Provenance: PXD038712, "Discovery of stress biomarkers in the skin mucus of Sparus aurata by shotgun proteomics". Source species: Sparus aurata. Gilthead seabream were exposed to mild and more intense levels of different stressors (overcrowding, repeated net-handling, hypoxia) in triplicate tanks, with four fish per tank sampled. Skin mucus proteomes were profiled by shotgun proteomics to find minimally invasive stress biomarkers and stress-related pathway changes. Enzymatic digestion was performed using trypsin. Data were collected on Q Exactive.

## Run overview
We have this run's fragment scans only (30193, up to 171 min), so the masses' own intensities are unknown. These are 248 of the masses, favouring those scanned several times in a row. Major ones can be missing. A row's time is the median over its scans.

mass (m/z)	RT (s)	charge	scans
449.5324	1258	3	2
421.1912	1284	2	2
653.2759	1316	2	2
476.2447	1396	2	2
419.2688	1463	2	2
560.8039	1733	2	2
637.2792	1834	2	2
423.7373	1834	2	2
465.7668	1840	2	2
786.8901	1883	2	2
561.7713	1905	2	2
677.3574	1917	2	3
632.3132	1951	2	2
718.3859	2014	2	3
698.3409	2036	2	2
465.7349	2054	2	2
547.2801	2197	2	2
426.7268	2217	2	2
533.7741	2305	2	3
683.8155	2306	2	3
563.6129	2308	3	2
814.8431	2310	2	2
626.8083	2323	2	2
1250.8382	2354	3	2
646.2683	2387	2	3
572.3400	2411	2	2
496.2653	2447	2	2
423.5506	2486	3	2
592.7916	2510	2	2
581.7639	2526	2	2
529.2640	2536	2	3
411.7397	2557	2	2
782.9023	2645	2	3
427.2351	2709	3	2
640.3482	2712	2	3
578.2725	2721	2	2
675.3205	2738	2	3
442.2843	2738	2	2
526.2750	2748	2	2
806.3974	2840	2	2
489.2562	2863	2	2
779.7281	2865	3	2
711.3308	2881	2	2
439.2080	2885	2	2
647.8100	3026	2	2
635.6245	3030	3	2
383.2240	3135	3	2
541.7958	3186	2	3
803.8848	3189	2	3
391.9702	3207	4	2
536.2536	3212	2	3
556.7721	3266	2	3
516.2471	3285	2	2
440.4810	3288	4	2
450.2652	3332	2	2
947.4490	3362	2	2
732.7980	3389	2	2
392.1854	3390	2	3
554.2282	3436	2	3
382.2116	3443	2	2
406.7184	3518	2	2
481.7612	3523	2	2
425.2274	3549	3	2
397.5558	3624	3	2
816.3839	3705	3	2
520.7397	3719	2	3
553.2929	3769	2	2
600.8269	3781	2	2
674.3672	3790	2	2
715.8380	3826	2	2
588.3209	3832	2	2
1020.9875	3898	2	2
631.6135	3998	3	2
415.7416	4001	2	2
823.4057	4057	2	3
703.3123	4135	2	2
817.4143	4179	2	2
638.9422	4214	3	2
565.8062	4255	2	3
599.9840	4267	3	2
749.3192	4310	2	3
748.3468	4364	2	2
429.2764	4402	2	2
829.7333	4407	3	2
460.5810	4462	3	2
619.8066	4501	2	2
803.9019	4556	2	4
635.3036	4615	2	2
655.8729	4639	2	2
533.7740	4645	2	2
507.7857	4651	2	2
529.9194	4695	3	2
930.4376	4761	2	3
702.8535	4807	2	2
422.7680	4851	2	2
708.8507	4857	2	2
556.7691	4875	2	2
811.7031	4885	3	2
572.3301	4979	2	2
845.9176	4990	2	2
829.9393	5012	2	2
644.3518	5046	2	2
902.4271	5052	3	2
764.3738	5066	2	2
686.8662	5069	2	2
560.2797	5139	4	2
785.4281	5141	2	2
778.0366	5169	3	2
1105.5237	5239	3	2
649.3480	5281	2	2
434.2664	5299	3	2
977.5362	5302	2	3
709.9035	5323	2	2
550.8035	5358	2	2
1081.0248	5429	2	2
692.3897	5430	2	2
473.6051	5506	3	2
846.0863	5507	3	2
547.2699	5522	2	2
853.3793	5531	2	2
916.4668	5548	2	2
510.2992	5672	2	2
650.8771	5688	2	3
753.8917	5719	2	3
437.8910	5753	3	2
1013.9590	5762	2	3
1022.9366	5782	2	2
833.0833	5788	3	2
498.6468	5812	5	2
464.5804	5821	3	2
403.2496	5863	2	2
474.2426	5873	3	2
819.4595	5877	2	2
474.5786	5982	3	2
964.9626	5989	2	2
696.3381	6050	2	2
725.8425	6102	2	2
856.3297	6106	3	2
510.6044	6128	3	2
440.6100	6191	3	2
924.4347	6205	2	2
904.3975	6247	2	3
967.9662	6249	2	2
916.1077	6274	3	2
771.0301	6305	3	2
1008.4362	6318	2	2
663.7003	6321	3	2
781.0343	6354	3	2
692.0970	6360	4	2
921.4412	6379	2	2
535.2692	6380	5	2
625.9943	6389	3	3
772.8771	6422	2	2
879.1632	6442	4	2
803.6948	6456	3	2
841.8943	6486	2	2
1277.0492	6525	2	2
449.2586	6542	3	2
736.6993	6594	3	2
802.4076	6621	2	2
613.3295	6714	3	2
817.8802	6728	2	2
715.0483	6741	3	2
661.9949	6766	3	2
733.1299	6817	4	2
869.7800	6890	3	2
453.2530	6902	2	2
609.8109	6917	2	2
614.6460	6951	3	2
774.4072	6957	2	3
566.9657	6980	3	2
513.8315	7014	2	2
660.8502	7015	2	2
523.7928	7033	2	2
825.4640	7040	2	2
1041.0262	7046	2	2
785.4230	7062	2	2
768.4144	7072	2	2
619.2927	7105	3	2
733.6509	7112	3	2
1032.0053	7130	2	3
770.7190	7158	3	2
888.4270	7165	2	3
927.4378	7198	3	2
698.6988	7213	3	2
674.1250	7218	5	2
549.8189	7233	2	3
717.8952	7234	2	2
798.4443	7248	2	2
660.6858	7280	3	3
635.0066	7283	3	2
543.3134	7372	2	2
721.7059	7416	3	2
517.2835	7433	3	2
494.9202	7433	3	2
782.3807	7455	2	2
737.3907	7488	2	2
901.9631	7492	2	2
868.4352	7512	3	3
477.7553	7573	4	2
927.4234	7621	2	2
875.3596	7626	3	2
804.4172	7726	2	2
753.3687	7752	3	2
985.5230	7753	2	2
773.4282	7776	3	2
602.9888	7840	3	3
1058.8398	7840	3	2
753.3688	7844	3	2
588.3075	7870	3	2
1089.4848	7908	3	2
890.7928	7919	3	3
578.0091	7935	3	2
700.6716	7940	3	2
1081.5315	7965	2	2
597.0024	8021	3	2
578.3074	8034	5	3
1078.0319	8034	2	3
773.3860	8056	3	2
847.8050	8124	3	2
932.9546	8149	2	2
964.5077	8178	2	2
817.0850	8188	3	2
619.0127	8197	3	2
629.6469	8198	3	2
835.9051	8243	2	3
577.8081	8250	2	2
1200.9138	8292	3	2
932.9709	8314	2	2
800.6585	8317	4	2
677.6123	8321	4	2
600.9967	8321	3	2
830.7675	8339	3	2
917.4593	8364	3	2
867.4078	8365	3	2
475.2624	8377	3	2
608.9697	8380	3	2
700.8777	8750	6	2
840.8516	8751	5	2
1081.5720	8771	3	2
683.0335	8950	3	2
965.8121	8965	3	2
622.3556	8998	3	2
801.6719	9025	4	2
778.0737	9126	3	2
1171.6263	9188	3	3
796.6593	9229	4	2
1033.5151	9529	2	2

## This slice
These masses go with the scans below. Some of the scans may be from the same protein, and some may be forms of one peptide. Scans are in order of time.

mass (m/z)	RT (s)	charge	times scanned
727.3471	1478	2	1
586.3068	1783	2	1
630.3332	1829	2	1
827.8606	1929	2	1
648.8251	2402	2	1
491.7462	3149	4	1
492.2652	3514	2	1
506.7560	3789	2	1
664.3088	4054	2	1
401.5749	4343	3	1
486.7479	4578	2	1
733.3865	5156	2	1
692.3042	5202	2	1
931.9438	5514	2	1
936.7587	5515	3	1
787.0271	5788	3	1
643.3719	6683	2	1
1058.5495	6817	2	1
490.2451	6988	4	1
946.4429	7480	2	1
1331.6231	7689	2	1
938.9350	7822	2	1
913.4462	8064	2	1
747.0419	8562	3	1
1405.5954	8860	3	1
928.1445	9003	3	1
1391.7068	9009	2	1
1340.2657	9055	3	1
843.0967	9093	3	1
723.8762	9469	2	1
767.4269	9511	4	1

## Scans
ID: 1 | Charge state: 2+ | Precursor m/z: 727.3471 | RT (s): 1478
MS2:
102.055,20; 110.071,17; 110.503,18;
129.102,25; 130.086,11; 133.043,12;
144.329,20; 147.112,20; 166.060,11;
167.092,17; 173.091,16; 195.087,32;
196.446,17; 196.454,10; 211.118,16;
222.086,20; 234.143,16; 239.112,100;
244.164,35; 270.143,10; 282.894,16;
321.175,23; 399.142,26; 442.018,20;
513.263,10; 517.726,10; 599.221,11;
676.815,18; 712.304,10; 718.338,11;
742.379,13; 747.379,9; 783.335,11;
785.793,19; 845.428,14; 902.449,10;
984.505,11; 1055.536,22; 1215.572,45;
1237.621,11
Ion assignments: [(102.055, "Imm-E"), (110.071, "Imm-H"), (129.102, "y1-H2O"), (130.086, "y1-NH3"), (133.043, "Imm-C(cam)"), (147.112, "y1"), (211.118, "a2"), (234.143, "y2"), (239.112, "b2"), (321.175, "y3"), (399.142, "b3"), (517.726, "b9^2"), (599.221, "b5"), (676.815, "y12^2"), (712.304, "b6"), (718.338, "precursor-H2O^2"), (742.379, "y7"), (783.335, "b7"), (984.505, "y9"), (1055.536, "y10"), (1215.572, "y11")]
Candidates, best first:
#1 THC(+57.02)AEIAHNVSSK, probability 0.99

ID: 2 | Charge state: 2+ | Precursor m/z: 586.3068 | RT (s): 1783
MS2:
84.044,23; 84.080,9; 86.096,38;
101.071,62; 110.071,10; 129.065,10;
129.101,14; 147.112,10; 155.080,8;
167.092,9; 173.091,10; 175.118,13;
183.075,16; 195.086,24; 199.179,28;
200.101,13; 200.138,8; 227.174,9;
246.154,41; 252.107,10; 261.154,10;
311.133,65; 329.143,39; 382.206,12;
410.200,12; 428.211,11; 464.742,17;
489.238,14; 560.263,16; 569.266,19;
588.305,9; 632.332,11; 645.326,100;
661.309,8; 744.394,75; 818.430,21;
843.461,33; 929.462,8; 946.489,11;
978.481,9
Ion assignments: [(84.044, "Imm-E-H2O"), (101.071, "Imm-Q"), (173.091, "a2"), (175.118, "y1"), (183.075, "b2-H2O"), (200.101, "int(AQ)"), (246.154, "y2"), (311.133, "b3-H2O"), (329.143, "b3"), (410.200, "b4-H2O"), (428.211, "b4"), (489.238, "y4"), (588.305, "y5"), (645.326, "y6"), (744.394, "y7"), (843.461, "y8")]
Candidates, best first:
#1 EAQVVGVQDAR, probability 0.99
Probably co-isolated: GHGFITPSDGGK/2 at m/z 586.79, with y1 147.112, b2 195.086, b3 252.107, y3 261.154, y6 560.263, y7 661.309, y10 978.481

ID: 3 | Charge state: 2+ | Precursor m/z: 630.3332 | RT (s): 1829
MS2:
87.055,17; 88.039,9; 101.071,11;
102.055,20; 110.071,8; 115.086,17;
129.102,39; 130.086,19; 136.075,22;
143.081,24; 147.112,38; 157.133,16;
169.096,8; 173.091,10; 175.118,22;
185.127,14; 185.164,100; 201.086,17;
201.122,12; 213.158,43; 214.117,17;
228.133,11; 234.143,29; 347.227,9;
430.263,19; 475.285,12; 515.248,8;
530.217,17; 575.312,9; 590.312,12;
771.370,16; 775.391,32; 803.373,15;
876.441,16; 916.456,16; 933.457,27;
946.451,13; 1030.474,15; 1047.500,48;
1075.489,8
Ion assignments: [(87.055, "Imm-N"), (88.039, "Imm-D"), (101.071, "Imm-Q"), (129.102, "y1-H2O"), (130.086, "y1-NH3"), (147.112, "y1"), (185.164, "a2"), (201.122, "int(LS)"), (213.158, "b2"), (228.133, "int(LN)"), (234.143, "y2"), (347.227, "y3"), (475.285, "y4"), (515.248, "y10-H2O^2"), (590.312, "y5"), (775.391, "y7"), (876.441, "y8"), (933.457, "y9"), (1030.474, "y10-NH3"), (1047.500, "y10")]
Candidates, best first:
#1 VLNGTGQDQLSK, probability 0.99

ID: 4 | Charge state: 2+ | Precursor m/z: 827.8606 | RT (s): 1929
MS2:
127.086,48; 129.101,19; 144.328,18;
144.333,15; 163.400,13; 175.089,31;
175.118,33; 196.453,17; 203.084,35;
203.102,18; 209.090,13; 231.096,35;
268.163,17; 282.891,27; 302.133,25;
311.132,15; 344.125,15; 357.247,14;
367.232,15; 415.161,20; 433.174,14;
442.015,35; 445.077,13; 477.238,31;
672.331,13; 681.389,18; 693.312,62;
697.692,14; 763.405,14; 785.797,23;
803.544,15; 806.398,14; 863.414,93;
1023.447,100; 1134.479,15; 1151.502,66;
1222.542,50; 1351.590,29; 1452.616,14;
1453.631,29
Ion assignments: [(175.089, "a2"), (175.118, "y1"), (203.084, "b2"), (203.102, "int(TE-CO)"), (231.096, "int(TE)"), (302.133, "int(TEA)"), (415.161, "b4-H2O"), (433.174, "b4"), (477.238, "y4"), (693.312, "y6"), (806.398, "y7"), (863.414, "y8"), (1023.447, "y9"), (1134.479, "y10-NH3"), (1151.502, "y10"), (1222.542, "y11"), (1351.590, "y12"), (1452.616, "y13")]
Candidates, best first:
#1 AMTEAQC(+57.02)GLSESSQR, probability 0.99

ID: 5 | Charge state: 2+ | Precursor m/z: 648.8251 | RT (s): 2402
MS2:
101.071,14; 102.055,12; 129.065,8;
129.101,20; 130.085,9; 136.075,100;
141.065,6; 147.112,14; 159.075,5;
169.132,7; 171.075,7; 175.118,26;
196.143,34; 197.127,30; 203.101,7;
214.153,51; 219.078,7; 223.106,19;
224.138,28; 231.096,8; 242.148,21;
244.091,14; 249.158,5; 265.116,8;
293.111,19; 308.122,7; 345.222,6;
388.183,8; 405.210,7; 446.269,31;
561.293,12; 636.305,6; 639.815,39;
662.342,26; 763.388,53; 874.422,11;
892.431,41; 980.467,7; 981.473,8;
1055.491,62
Ion assignments: [(101.071, "a1"), (102.055, "Imm-E"), (136.075, "Imm-Y"), (175.118, "y1"), (203.101, "int(TT)"), (214.153, "a2"), (224.138, "b2-H2O"), (231.096, "int(ET)"), (242.148, "b2"), (265.116, "int(YE-CO)"), (293.111, "int(YE)"), (345.222, "y3"), (388.183, "b3-NH3"), (405.210, "b3"), (446.269, "y4"), (561.293, "y5"), (639.815, "precursor-H2O^2"), (662.342, "y6"), (763.388, "y7"), (874.422, "y8-H2O"), (892.431, "y8"), (1055.491, "y9")]
Candidates, best first:
#1 QLYETTDTAVR, probability 0.99

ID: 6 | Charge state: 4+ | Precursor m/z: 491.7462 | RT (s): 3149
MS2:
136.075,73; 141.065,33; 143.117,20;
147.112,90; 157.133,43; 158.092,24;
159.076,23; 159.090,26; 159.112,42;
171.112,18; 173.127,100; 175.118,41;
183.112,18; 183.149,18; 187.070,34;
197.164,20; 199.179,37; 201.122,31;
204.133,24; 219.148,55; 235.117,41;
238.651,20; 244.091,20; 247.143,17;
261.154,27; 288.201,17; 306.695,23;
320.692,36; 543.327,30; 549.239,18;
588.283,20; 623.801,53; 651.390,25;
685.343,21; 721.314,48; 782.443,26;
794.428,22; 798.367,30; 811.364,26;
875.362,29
Ion assignments: [(147.112, "y1"), (238.651, "b4^2"), (261.154, "y2"), (811.364, "y7-CH4SO"), (875.362, "y7")]
Candidates, best first:
#1 KLPHAGGEVSLSDM(+15.99)QHNK, probability 0.60

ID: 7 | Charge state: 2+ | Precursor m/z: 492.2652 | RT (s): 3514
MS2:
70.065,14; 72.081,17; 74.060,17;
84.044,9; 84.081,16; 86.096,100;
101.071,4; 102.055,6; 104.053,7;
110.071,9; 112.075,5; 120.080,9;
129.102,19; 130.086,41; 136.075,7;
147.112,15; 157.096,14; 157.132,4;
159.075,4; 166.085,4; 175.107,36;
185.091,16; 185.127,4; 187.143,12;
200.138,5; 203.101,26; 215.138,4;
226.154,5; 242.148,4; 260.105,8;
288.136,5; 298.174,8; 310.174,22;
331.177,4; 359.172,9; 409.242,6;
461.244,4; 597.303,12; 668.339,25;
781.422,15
Ion assignments: [(72.081, "Imm-V"), (74.060, "a1"), (84.081, "Imm-K-NH3"), (86.096, "Imm-L/I"), (104.053, "Imm-M"), (129.102, "y1-H2O"), (130.086, "y1-NH3"), (136.075, "Imm-Y"), (147.112, "y1"), (157.132, "int(AL-CO)"), (185.127, "int(AL)"), (242.148, "int(AAV)"), (310.174, "y2"), (409.242, "y3")]
Candidates, best first:
#1 TALM(+15.99)AAVYK, probability 0.90

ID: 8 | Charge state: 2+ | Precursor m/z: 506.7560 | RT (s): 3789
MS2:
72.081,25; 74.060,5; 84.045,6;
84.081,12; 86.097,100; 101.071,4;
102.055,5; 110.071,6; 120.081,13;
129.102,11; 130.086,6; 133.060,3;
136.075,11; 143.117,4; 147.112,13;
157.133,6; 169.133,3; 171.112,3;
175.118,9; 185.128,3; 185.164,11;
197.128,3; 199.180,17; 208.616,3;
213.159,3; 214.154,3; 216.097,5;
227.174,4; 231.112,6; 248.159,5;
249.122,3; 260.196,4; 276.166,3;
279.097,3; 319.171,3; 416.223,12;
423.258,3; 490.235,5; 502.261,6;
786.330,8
Ion assignments: [(74.060, "Imm-T"), (84.045, "Imm-E-H2O"), (84.081, "Imm-K-NH3"), (86.097, "Imm-L/I"), (102.055, "Imm-E"), (129.102, "y1-H2O"), (130.086, "y1-NH3"), (136.075, "Imm-Y"), (147.112, "y1"), (199.180, "a2"), (227.174, "b2"), (248.159, "y2"), (279.097, "int(DY)"), (490.235, "y4-H2O"), (786.330, "y6")]
Candidates, best first:
#1 LLDYMETK, probability 0.90

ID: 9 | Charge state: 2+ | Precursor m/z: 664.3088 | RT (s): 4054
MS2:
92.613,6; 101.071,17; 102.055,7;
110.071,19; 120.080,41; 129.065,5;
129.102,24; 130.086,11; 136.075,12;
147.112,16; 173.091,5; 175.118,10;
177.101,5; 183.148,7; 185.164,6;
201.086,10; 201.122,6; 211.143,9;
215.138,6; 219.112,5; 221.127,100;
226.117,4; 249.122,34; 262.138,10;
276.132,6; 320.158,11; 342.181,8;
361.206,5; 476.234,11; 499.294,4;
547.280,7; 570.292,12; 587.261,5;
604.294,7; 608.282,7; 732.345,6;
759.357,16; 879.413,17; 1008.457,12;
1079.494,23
Ion assignments: [(101.071, "Imm-Q"), (102.055, "Imm-E"), (120.080, "Imm-F"), (129.102, "y1-H2O"), (130.086, "y1-NH3"), (147.112, "y1"), (173.091, "int(AE-CO)"), (201.086, "int(AE)"), (219.112, "int(FA)"), (221.127, "a2"), (249.122, "b2"), (262.138, "y2"), (276.132, "int(FQ)"), (320.158, "b3"), (361.206, "y3"), (476.234, "y4"), (587.261, "y5-NH3"), (604.294, "y5"), (732.345, "y6"), (879.413, "y7"), (1008.457, "y8"), (1079.494, "y9")]
Candidates, best first:
#1 TFAEFQQDVDK, probability 0.99

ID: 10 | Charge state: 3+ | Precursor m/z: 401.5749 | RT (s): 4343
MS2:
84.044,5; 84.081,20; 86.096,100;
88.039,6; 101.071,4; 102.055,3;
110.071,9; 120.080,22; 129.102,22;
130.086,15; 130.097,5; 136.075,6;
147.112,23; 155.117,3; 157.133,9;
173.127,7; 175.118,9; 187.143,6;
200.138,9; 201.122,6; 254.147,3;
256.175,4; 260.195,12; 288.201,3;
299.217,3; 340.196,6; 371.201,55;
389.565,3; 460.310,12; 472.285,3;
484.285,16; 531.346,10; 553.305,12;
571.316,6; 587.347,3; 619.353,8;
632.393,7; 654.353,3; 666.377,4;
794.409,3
Ion assignments: [(84.081, "Imm-K-NH3"), (86.096, "Imm-L/I"), (88.039, "Imm-D"), (120.080, "b2-NH3^2"), (129.102, "y1-H2O"), (130.086, "y1-NH3"), (147.112, "y1"), (173.127, "int(LS-CO)"), (187.143, "y3^2"), (201.122, "int(LS)"), (256.175, "b2"), (260.195, "y2"), (371.201, "b3"), (460.310, "y4"), (484.285, "b4"), (531.346, "y5"), (553.305, "b5-H2O"), (571.316, "b5"), (632.393, "y6"), (654.353, "b6-H2O")]
Candidates, best first:
#1 RVDLSTASLLK, probability 0.99

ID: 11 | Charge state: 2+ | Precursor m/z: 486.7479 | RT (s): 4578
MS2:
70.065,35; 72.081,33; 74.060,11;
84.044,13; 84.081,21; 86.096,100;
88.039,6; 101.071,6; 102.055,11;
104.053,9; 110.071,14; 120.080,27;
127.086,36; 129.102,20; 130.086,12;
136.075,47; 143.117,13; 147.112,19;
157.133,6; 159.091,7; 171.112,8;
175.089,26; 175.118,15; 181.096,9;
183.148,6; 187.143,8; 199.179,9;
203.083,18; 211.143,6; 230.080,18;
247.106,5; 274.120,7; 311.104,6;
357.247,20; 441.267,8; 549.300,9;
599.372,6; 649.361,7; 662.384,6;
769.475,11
Ion assignments: [(70.065, "Imm-P"), (74.060, "Imm-T"), (84.081, "Imm-K-NH3"), (86.096, "Imm-L/I"), (104.053, "Imm-M"), (120.080, "Imm-F"), (129.102, "y1-H2O"), (130.086, "y1-NH3"), (136.075, "Imm-Y"), (147.112, "y1"), (183.148, "int(LP-CO)"), (211.143, "int(LP)"), (247.106, "b2-CH4SO"), (311.104, "b2"), (549.300, "y5"), (662.384, "y6")]
Candidates, best first:
#1 YM(+15.99)LPTGFK, probability 0.90

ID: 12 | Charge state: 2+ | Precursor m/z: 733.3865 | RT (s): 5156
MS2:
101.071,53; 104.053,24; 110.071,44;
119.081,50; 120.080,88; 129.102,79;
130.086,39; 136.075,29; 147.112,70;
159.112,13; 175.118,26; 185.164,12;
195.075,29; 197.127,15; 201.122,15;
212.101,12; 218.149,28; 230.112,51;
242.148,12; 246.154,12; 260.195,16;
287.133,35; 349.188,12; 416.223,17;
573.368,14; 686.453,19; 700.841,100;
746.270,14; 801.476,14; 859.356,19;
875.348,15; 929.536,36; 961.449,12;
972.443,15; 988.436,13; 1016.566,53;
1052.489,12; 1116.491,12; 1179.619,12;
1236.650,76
Ion assignments: [(101.071, "Imm-Q"), (136.075, "Imm-Y"), (175.118, "y1"), (212.101, "b2-H2O"), (230.112, "b2"), (287.133, "b3"), (573.368, "y5"), (686.453, "y6"), (801.476, "y7"), (929.536, "y9"), (1016.566, "y10"), (1179.619, "y11"), (1236.650, "y12")]
Candidates, best first:
#1 TQGYSGADISVIVR, probability 0.99

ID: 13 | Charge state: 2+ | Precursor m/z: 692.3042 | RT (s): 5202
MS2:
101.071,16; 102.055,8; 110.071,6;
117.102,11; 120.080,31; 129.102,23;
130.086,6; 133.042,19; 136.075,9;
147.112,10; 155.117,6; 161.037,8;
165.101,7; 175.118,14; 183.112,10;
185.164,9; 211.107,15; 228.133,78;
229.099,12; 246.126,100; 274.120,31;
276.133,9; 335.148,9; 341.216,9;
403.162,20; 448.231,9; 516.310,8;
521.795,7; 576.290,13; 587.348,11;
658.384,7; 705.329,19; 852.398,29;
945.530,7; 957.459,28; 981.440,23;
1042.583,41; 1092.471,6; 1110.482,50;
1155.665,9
Ion assignments: [(101.071, "Imm-Q"), (102.055, "Imm-E"), (120.080, "Imm-F"), (133.042, "a1"), (175.118, "y1"), (246.126, "a2"), (274.120, "b2"), (335.148, "y2"), (403.162, "b3"), (448.231, "y3"), (576.290, "y4"), (705.329, "y5"), (852.398, "y6"), (981.440, "y7"), (1092.471, "y8-H2O"), (1110.482, "y8")]
Candidates, best first:
#1 C(+57.02)LEEFEQLC(+57.02)R, probability 0.99
Probably co-isolated: VQLPSSLAAGAQLK/2 at m/z 691.90, with y1 147.112, b2 228.133, b3 341.216, y5 516.310, y6 587.348, y7 658.384, y10 945.530, y11 1042.583, y12 1155.665

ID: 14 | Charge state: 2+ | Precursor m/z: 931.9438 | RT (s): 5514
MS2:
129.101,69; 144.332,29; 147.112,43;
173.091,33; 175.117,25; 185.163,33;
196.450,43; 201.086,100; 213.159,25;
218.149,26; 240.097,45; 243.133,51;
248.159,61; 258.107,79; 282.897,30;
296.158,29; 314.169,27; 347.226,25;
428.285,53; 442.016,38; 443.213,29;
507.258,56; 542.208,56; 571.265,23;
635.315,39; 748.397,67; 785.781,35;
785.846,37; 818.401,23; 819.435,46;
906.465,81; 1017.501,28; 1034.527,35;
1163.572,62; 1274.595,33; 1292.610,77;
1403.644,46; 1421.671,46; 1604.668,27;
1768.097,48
Ion assignments: [(129.101, "y1-H2O"), (147.112, "y1"), (173.091, "a2"), (201.086, "b2"), (240.097, "int(EQ-H2O)"), (243.133, "int(LE)"), (248.159, "y2"), (258.107, "int(EQ)"), (296.158, "b3-H2O"), (314.169, "b3"), (347.226, "y3"), (443.213, "b4"), (507.258, "y4"), (571.265, "b5"), (635.315, "y5"), (748.397, "y6"), (819.435, "y7"), (906.465, "y8"), (1017.501, "y9-NH3"), (1034.527, "y9"), (1163.572, "y10"), (1274.595, "y11-H2O"), (1292.610, "y11"), (1403.644, "y12-NH3")]
Candidates, best first:
#1 EALEQEEQSALQC(+57.02)VTK, probability 0.99

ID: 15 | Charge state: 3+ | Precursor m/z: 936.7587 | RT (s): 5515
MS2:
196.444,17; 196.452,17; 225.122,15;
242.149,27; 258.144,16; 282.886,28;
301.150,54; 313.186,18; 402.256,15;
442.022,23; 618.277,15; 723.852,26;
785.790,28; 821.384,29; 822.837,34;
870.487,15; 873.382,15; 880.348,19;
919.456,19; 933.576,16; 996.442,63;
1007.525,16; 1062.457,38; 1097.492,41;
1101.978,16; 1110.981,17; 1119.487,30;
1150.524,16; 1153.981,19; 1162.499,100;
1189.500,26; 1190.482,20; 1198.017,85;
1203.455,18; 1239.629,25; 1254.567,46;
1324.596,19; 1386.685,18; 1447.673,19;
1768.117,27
Ion assignments: [(301.150, "b3"), (313.186, "int(AQL)"), (402.256, "y3"), (723.852, "y12^2"), (996.442, "y17^2"), (1153.981, "y20-NH3^2"), (1162.499, "y20^2"), (1189.500, "y21-NH3^2"), (1198.017, "y21^2"), (1254.567, "y22^2")]
Candidates, best first:
#1 TAQLASNMGNC(+57.02)VDQFEAPEEVDRAR, probability 0.90

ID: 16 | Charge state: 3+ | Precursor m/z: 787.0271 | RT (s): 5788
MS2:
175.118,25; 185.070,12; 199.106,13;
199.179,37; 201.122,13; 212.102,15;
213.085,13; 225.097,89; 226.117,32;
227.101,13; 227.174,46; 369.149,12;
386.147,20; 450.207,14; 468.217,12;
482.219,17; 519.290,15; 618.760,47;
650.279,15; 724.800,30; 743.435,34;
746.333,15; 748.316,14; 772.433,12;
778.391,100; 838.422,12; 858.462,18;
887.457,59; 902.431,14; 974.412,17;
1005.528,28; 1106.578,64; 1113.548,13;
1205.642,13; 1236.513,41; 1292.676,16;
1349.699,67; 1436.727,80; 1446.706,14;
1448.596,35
Ion assignments: [(175.118, "y1"), (199.179, "a2"), (227.174, "b2"), (482.219, "y3"), (618.760, "y9^2"), (724.800, "y11^2"), (748.316, "y5"), (974.412, "y15^2"), (1236.513, "y9"), (1448.596, "y11")]
Candidates, best first:
#1 ILANPQ(+0.98)C(+57.02)LPDPNNYHEFC(+57.02)R, probability 0.50
#2 ILAN(+0.98)PQC(+57.02)LPDPNNYHEFC(+57.02)R, probability 0.25
#3 ILANPQC(+57.02)LPDPNNYHEFC(+57.02)R via the M+1 peak, probability 0.15
The extra dalton could be deamidation or an isotope peak.

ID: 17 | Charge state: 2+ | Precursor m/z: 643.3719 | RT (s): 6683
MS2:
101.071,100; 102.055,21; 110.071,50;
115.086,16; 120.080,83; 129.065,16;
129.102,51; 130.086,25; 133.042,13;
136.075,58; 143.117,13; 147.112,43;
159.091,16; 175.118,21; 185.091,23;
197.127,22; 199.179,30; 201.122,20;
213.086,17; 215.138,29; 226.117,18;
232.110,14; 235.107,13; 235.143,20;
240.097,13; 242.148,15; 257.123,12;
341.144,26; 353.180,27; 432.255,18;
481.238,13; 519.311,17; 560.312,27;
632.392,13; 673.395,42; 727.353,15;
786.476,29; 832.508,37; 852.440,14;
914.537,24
Ion assignments: [(101.071, "Imm-Q"), (129.102, "y1-H2O"), (130.086, "y1-NH3"), (147.112, "y1"), (185.091, "a2"), (213.086, "b2"), (341.144, "b3"), (519.311, "y5"), (632.392, "y6"), (832.508, "y8")]
Candidates, best first:
#1 DPQLSLISATIK, probability 0.99

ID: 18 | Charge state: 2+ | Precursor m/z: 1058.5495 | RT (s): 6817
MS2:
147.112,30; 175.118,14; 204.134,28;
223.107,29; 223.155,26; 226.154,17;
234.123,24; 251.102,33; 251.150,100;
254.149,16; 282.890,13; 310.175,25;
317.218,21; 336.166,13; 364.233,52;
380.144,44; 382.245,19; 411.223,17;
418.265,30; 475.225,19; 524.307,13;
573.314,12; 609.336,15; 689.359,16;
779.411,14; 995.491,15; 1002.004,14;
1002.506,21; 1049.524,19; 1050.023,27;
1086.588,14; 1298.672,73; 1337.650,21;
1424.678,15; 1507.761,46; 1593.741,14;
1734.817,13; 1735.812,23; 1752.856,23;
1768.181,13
Ion assignments: [(147.112, "y1"), (204.134, "y2"), (223.155, "a2"), (251.150, "b2"), (317.218, "y3"), (364.233, "b3"), (418.265, "y4"), (609.336, "b6"), (1002.004, "y19^2"), (1002.506, "y19^2 13C"), (1050.023, "precursor-NH3^2"), (1507.761, "y14"), (1752.856, "y17")]
Candidates, best first:
#1 LHLGSTPNSLTESDFVTLGK, probability 0.99

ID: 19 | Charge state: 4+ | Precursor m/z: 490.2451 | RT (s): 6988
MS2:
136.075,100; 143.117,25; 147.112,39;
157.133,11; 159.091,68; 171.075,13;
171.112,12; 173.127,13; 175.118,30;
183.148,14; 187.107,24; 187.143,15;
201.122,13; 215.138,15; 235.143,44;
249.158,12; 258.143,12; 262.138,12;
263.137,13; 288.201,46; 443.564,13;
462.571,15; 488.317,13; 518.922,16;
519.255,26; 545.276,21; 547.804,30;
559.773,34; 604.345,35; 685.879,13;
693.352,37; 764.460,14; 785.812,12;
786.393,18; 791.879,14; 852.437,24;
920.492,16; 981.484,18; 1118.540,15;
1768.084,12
Ion assignments: no ion series assigned
Candidates, best first: unidentified

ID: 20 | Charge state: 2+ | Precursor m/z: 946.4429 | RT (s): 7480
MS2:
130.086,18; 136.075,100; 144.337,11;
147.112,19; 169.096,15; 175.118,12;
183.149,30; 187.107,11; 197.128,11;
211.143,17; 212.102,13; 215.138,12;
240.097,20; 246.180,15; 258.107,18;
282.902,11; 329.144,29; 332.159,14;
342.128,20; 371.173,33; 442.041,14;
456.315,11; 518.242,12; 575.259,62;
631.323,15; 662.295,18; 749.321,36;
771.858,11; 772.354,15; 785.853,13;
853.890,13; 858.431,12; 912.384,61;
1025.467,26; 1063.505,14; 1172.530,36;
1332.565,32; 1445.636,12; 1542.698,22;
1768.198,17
Ion assignments: [(130.086, "y1-NH3"), (136.075, "Imm-Y"), (147.112, "y1"), (169.096, "b2-H2O"), (183.149, "int(PL-CO)"), (187.107, "b2"), (211.143, "int(PL)"), (212.102, "int(PN)"), (332.159, "b3-H2O"), (371.173, "int(PLC(+57.02))"), (518.242, "int(PLC(+57.02)F)"), (575.259, "y5"), (631.323, "int(PLC(+57.02)FI)"), (662.295, "y6"), (749.321, "y7"), (771.858, "y13^2"), (772.354, "y13^2 13C"), (912.384, "y8"), (1025.467, "y9"), (1172.530, "y10"), (1332.565, "y11"), (1445.636, "y12"), (1542.698, "y13")]
Candidates, best first:
#1 VSYPLC(+57.02)FIYSSPNGC(+57.02)K, probability 0.99

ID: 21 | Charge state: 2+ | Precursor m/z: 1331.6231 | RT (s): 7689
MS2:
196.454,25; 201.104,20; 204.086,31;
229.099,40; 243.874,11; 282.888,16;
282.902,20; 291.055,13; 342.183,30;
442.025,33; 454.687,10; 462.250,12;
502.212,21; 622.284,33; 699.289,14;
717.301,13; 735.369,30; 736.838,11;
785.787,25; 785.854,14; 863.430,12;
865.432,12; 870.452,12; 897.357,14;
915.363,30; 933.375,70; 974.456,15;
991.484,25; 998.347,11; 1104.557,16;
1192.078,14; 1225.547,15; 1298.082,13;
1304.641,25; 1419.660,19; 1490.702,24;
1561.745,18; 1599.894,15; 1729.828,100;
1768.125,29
Ion assignments: [(201.104, "a2"), (229.099, "b2"), (342.183, "b3"), (462.250, "y4"), (502.212, "b4"), (622.284, "y5"), (699.289, "b7-H2O"), (717.301, "b7"), (735.369, "y6"), (863.430, "y7"), (865.432, "y16^2"), (915.363, "b9-H2O"), (933.375, "b9"), (974.456, "y8-NH3"), (991.484, "y8"), (1104.557, "y9"), (1304.641, "y11"), (1419.660, "y12"), (1490.702, "y13"), (1561.745, "y14"), (1729.828, "y16")]
Candidates, best first:
#1 PMLC(+57.02)GGTSEPAAADAEIQQLC(+57.02)DTVK, probability 0.90

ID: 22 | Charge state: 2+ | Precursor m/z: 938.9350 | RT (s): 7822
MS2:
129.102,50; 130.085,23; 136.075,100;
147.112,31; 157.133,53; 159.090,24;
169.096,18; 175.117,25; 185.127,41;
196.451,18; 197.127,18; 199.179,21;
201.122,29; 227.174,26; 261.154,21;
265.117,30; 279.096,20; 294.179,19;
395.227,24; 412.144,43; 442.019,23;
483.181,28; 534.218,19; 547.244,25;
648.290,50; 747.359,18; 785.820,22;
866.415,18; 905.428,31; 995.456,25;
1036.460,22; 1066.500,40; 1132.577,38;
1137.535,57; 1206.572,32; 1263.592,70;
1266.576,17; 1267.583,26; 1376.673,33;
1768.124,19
Ion assignments: [(129.102, "y1-H2O"), (130.085, "y1-NH3"), (136.075, "Imm-Y"), (147.112, "y1"), (157.133, "a2"), (185.127, "b2"), (294.179, "y2"), (395.227, "y3"), (866.415, "y7"), (995.456, "y8"), (1066.500, "y9"), (1137.535, "y10"), (1266.576, "y11"), (1267.583, "y11 13C")]
Candidates, best first:
#1 ALYDFEAAEDNELTFK via the M+1 peak, probability 0.90
#2 AIYDFEAAEDNELTFK via the M+1 peak, probability 0.05
Mass alone cannot separate the I and L versions.

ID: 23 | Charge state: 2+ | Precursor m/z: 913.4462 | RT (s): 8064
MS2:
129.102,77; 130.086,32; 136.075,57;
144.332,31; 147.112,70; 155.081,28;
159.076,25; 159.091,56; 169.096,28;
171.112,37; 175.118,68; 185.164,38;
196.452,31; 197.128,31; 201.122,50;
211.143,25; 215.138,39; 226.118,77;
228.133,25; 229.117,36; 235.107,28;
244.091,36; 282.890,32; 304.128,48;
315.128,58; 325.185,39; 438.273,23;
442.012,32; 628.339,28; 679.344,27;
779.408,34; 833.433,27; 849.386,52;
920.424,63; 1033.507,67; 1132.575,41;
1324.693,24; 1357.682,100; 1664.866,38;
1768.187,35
Ion assignments: [(175.118, "y1"), (235.107, "b2"), (244.091, "int(EGG)"), (304.128, "b3-H2O"), (325.185, "int(PQV)"), (438.273, "int(PQVL)"), (679.344, "y13^2"), (849.386, "y8"), (920.424, "y9"), (1033.507, "y10"), (1132.575, "y11"), (1357.682, "y13")]
Candidates, best first:
#1 FSSFPQVLASC(+57.02)ALEGGR, probability 0.90

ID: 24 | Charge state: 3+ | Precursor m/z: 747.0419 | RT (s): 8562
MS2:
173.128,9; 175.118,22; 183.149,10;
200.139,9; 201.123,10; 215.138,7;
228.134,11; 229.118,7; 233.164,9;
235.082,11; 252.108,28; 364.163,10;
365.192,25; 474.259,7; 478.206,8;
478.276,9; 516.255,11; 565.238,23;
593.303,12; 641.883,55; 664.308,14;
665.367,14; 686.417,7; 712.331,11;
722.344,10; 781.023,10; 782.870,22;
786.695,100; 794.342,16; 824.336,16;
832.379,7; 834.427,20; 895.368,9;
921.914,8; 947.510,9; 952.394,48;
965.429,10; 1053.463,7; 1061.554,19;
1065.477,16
Ion assignments: [(364.163, "y3"), (474.259, "b9^2"), (478.206, "y4"), (565.238, "y5"), (664.308, "y6"), (824.336, "y7"), (834.427, "b8"), (895.368, "y8"), (947.510, "b9"), (952.394, "y9"), (1061.554, "b10"), (1065.477, "y10")]
Candidates, best first:
#1 VPHVAMQALNLLGAC(+57.02)VSNC(+57.02)GK, probability 0.99

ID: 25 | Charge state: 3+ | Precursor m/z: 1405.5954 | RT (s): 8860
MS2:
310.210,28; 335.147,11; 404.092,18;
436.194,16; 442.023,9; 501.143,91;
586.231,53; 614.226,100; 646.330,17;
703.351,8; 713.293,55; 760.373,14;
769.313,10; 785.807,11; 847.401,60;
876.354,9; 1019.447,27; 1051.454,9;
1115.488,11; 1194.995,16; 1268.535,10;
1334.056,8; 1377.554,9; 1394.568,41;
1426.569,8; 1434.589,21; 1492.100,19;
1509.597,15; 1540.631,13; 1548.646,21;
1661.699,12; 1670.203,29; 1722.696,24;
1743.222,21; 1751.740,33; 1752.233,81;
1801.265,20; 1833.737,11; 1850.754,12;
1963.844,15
Ion assignments: no ion series assigned
Candidates, best first: no peptide assigned

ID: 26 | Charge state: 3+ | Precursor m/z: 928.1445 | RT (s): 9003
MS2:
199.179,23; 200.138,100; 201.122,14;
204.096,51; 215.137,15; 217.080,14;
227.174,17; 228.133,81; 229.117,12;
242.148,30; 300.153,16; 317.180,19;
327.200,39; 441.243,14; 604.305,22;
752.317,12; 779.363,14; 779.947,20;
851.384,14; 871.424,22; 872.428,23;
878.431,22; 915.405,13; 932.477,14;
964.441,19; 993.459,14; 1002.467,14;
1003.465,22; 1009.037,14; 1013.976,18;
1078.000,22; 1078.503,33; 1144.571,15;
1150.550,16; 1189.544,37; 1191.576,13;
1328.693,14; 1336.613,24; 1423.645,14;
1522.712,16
Ion assignments: [(200.138, "a2"), (204.096, "y2"), (228.133, "b2"), (300.153, "y3-NH3"), (317.180, "y3"), (327.200, "b3"), (441.243, "b4"), (604.305, "b5"), (1078.000, "b19^2"), (1078.503, "b19^2 13C")]
Candidates, best first:
#1 NIVNYQGEMLLQGVHDDVEVVLLQG, probability 0.90

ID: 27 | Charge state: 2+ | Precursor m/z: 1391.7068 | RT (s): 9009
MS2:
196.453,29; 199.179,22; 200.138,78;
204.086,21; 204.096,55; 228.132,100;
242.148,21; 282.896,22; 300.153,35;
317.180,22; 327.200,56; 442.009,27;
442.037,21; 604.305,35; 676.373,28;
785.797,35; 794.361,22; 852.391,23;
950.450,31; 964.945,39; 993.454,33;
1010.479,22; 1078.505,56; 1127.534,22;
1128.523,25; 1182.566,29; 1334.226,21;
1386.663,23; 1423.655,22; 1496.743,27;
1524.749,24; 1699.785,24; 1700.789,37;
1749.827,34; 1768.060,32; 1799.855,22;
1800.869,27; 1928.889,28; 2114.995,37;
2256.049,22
Same neutral mass as scan 26, at another charge and at about the same time. Recurring here: that scan's b2, b3, b5, y2 and y3.
Ion assignments: [(200.138, "a2"), (204.096, "y2"), (228.132, "b2"), (300.153, "y3-NH3"), (317.180, "y3"), (327.200, "b3"), (604.305, "b5"), (1127.534, "b20^2"), (1386.663, "b12-NH3")]
Candidates, best first:
#1 NIVNYQGEMLLQGVHDDVEVVLLQG, probability 0.90

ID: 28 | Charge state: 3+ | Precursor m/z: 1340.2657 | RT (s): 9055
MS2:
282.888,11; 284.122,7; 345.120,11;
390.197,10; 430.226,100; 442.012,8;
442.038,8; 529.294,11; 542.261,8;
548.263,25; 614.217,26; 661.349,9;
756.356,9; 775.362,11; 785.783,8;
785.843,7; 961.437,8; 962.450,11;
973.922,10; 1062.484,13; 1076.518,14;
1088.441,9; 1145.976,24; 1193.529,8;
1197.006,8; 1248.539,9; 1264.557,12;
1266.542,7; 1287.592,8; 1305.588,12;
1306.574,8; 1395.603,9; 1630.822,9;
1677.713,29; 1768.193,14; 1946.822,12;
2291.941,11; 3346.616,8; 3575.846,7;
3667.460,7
Ion assignments: [(284.122, "int(PGE)"), (345.120, "int(PC(+57.02)S)"), (430.226, "y4"), (529.294, "y5"), (542.261, "int(PDVMV)"), (614.217, "int(PC(+57.02)SPGD)"), (775.362, "y7"), (961.437, "y8"), (973.922, "y18^2"), (1062.484, "y9"), (1088.441, "b10"), (1145.976, "y21^2"), (1193.529, "y10"), (1264.557, "y11"), (1395.603, "y12"), (1946.822, "y18")]
Candidates, best first:
#1 GSSWNNPDVMVVDLLTPC(+57.02)SPGDPNAMAMTWMDVPGEK, probability 0.90

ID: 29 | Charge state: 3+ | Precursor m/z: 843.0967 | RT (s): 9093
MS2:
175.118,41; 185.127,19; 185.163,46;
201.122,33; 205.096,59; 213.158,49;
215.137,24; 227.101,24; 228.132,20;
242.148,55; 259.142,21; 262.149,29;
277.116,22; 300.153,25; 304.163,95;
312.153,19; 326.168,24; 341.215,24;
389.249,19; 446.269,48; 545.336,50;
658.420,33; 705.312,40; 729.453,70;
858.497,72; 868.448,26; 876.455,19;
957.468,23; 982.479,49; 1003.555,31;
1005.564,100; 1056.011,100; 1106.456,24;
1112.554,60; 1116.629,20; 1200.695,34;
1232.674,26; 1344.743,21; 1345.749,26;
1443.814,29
Ion assignments: [(175.118, "y1"), (185.127, "int(AL)"), (185.163, "int(VL-CO)"), (205.096, "b2"), (213.158, "int(VL)"), (215.137, "int(TL)"), (228.132, "int(NI)"), (277.116, "int(FE)"), (304.163, "b3"), (341.215, "int(ALVG)"), (389.249, "y3"), (446.269, "y4"), (545.336, "y5"), (658.420, "y6"), (705.312, "b12^2"), (729.453, "y7"), (858.497, "y8"), (982.479, "y17^2"), (1005.564, "y9"), (1056.011, "y18^2"), (1112.554, "y19^2")]
Candidates, best first:
#1 FGVLFNDDRC(+57.02)ANIFEALVGTLR, probability 0.99

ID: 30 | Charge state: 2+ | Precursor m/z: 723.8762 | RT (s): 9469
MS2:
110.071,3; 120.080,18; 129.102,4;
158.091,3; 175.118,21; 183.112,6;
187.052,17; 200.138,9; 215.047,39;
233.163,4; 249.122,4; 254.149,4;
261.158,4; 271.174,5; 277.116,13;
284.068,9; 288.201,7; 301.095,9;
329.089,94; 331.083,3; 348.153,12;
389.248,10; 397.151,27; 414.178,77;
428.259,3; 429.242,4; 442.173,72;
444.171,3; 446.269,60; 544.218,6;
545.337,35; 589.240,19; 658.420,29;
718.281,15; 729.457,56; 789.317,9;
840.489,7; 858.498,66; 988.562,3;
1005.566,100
Compared with scan 29, this peptide measures about 1080.53 Da lighter. The peaks in common include that scan's y1, y3, y4, y5, y6, y7, y8 and y9.
Ion assignments: [(120.080, "Imm-F"), (158.091, "y1-NH3"), (175.118, "y1"), (187.052, "a2"), (215.047, "b2"), (233.163, "int(IF-CO)"), (249.122, "int(FE-CO)"), (261.158, "int(IF)"), (271.174, "y2-NH3"), (277.116, "int(FE)"), (288.201, "y2"), (301.095, "a3"), (329.089, "b3"), (348.153, "int(FEA)"), (389.248, "y3"), (414.178, "a4"), (428.259, "y4-H2O"), (429.242, "y4-NH3"), (442.173, "b4"), (446.269, "y4"), (545.337, "y5"), (589.240, "b5"), (658.420, "y6"), (718.281, "b6"), (729.457, "y7"), (789.317, "b7"), (840.489, "y8-H2O"), (858.498, "y8"), (1005.566, "y9")]
Candidates, best first:
#1 C(+39.99)ANIFEALVGTLR, probability 0.75

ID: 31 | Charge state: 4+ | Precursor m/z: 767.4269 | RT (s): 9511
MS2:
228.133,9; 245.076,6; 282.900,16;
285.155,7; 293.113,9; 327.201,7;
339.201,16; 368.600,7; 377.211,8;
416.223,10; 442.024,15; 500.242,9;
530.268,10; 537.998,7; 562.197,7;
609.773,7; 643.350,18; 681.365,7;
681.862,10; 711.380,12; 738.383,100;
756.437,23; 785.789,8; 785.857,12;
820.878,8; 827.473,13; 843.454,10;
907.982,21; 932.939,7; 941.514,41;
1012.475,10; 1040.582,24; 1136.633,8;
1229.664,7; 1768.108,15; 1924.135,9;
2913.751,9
Ion assignments: no ion series assigned
Candidates, best first: no peptide assigned

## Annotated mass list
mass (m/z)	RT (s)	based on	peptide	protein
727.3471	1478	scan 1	THC(+57.02)AEIAHNVSSK	rpl32
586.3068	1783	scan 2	EAQVVGVQDAR	ACSF2
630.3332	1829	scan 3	VLNGTGQDQLSK	stk26
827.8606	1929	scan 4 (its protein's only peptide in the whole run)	AMTEAQC(+57.02)GLSESSQR	PKN1 (rests on one peptide)
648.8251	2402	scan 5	QLYETTDTAVR	XPO7
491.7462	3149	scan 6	KLPHAGGEVSLSDM(+15.99)QHNK (uncertain)	Cystatin-B (A0A671WCN9), if the peptide is right
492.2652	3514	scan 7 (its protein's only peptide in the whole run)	TALM(+15.99)AAVYK	abcc2 (rests on one peptide)
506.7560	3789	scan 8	LLDYMETK	EIF3C
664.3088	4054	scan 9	TFAEFQQDVDK	ACSF2
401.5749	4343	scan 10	RVDLSTASLLK	ACOT9
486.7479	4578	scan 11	YM(+15.99)LPTGFK	rpl32
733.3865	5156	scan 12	TQGYSGADISVIVR	a variant or close relative of VPS4B
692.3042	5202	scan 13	C(+57.02)LEEFEQLC(+57.02)R	EIF3C
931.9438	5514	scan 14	EALEQEEQSALQC(+57.02)VTK	si:dkey-29p10.4
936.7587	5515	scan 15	TAQLASNMGNC(+57.02)VDQFEAPEEVDRAR	si:dkey-29p10.4
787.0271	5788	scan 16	ILANPQ(+0.98)C(+57.02)LPDPNNYHEFC(+57.02)R (uncertain)	XPO7
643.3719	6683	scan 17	DPQLSLISATIK	STAM2
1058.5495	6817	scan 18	LHLGSTPNSLTESDFVTLGK	VPS4B
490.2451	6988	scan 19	unlabelled	-
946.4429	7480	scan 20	VSYPLC(+57.02)FIYSSPNGC(+57.02)K	gmfg
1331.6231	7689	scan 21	PMLC(+57.02)GGTSEPAAADAEIQQLC(+57.02)DTVK	Cystatin-B (A0A671WCN9)
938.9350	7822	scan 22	ALYDFEAAEDNELTFK via the M+1 peak	STAM2
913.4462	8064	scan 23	FSSFPQVLASC(+57.02)ALEGGR	si:dkey-29p10.4
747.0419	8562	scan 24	VPHVAMQALNLLGAC(+57.02)VSNC(+57.02)GK	STAM2
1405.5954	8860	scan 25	unlabelled	-
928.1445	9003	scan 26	NIVNYQGEMLLQGVHDDVEVVLLQG	ABRACL
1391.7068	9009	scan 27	NIVNYQGEMLLQGVHDDVEVVLLQG	ABRACL
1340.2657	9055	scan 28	GSSWNNPDVMVVDLLTPC(+57.02)SPGDPNAMAMTWMDVPGEK	a variant or close relative of VPS4B
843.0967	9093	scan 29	FGVLFNDDRC(+57.02)ANIFEALVGTLR	ABRACL
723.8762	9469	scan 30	C(+39.99)ANIFEALVGTLR (uncertain)	ABRACL, if the peptide is right
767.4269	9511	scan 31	unlabelled	-

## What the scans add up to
- Scans 1 and 11: 2 peptides of 60S ribosomal protein L32 (rpl32, A0A671Y5Y9). These scans cover residues 68-75 and 94-106 of its 135 residues.
- Scans 2 and 9: 2 peptides of Medium-chain acyl-CoA ligase ACSF2, mitochondrial (ACSF2, A0A671YHJ5). These scans cover residues 98-108 and 531-541 of its 613 residues.
- Scans 5 and 16: 2 peptides of Exportin 7 (XPO7, A0A671X173). These scans cover residues 43-53 and 340-358 of its 1106 residues.
- Scans 8 and 13: 2 peptides of Eukaryotic translation initiation factor 3 subunit C (EIF3C, A0A671YKL5). These scans cover residues 78-87 and 485-492 of its 941 residues.
- Scans 12, 18 and 28: 3 peptides of vesicle-fusing ATPase (VPS4B, A0A671YY05) or of its close relatives.
- Scans 14, 15 and 23: 3 peptides of Si:dkey-29p10.4 (si:dkey-29p10.4, A0A671X430). These scans cover residues 451-466, 520-544 and 615-631 of its 755 residues.
- Scans 17, 22 and 24: 3 peptides of Signal transducing adaptor molecule (SH3 domain and ITAM motif) 2 (STAM2, A0A671X2G9). These scans cover residues 58-78, 122-133 and 211-226 of its 511 residues.
- Scans 26, 27 and 29: 2 peptides of Costars family protein ABRACL (ABRACL, A0A671VU70). These scans cover residues 30-51 and 57-81 of its 81 residues. Scan 30 may belong here too.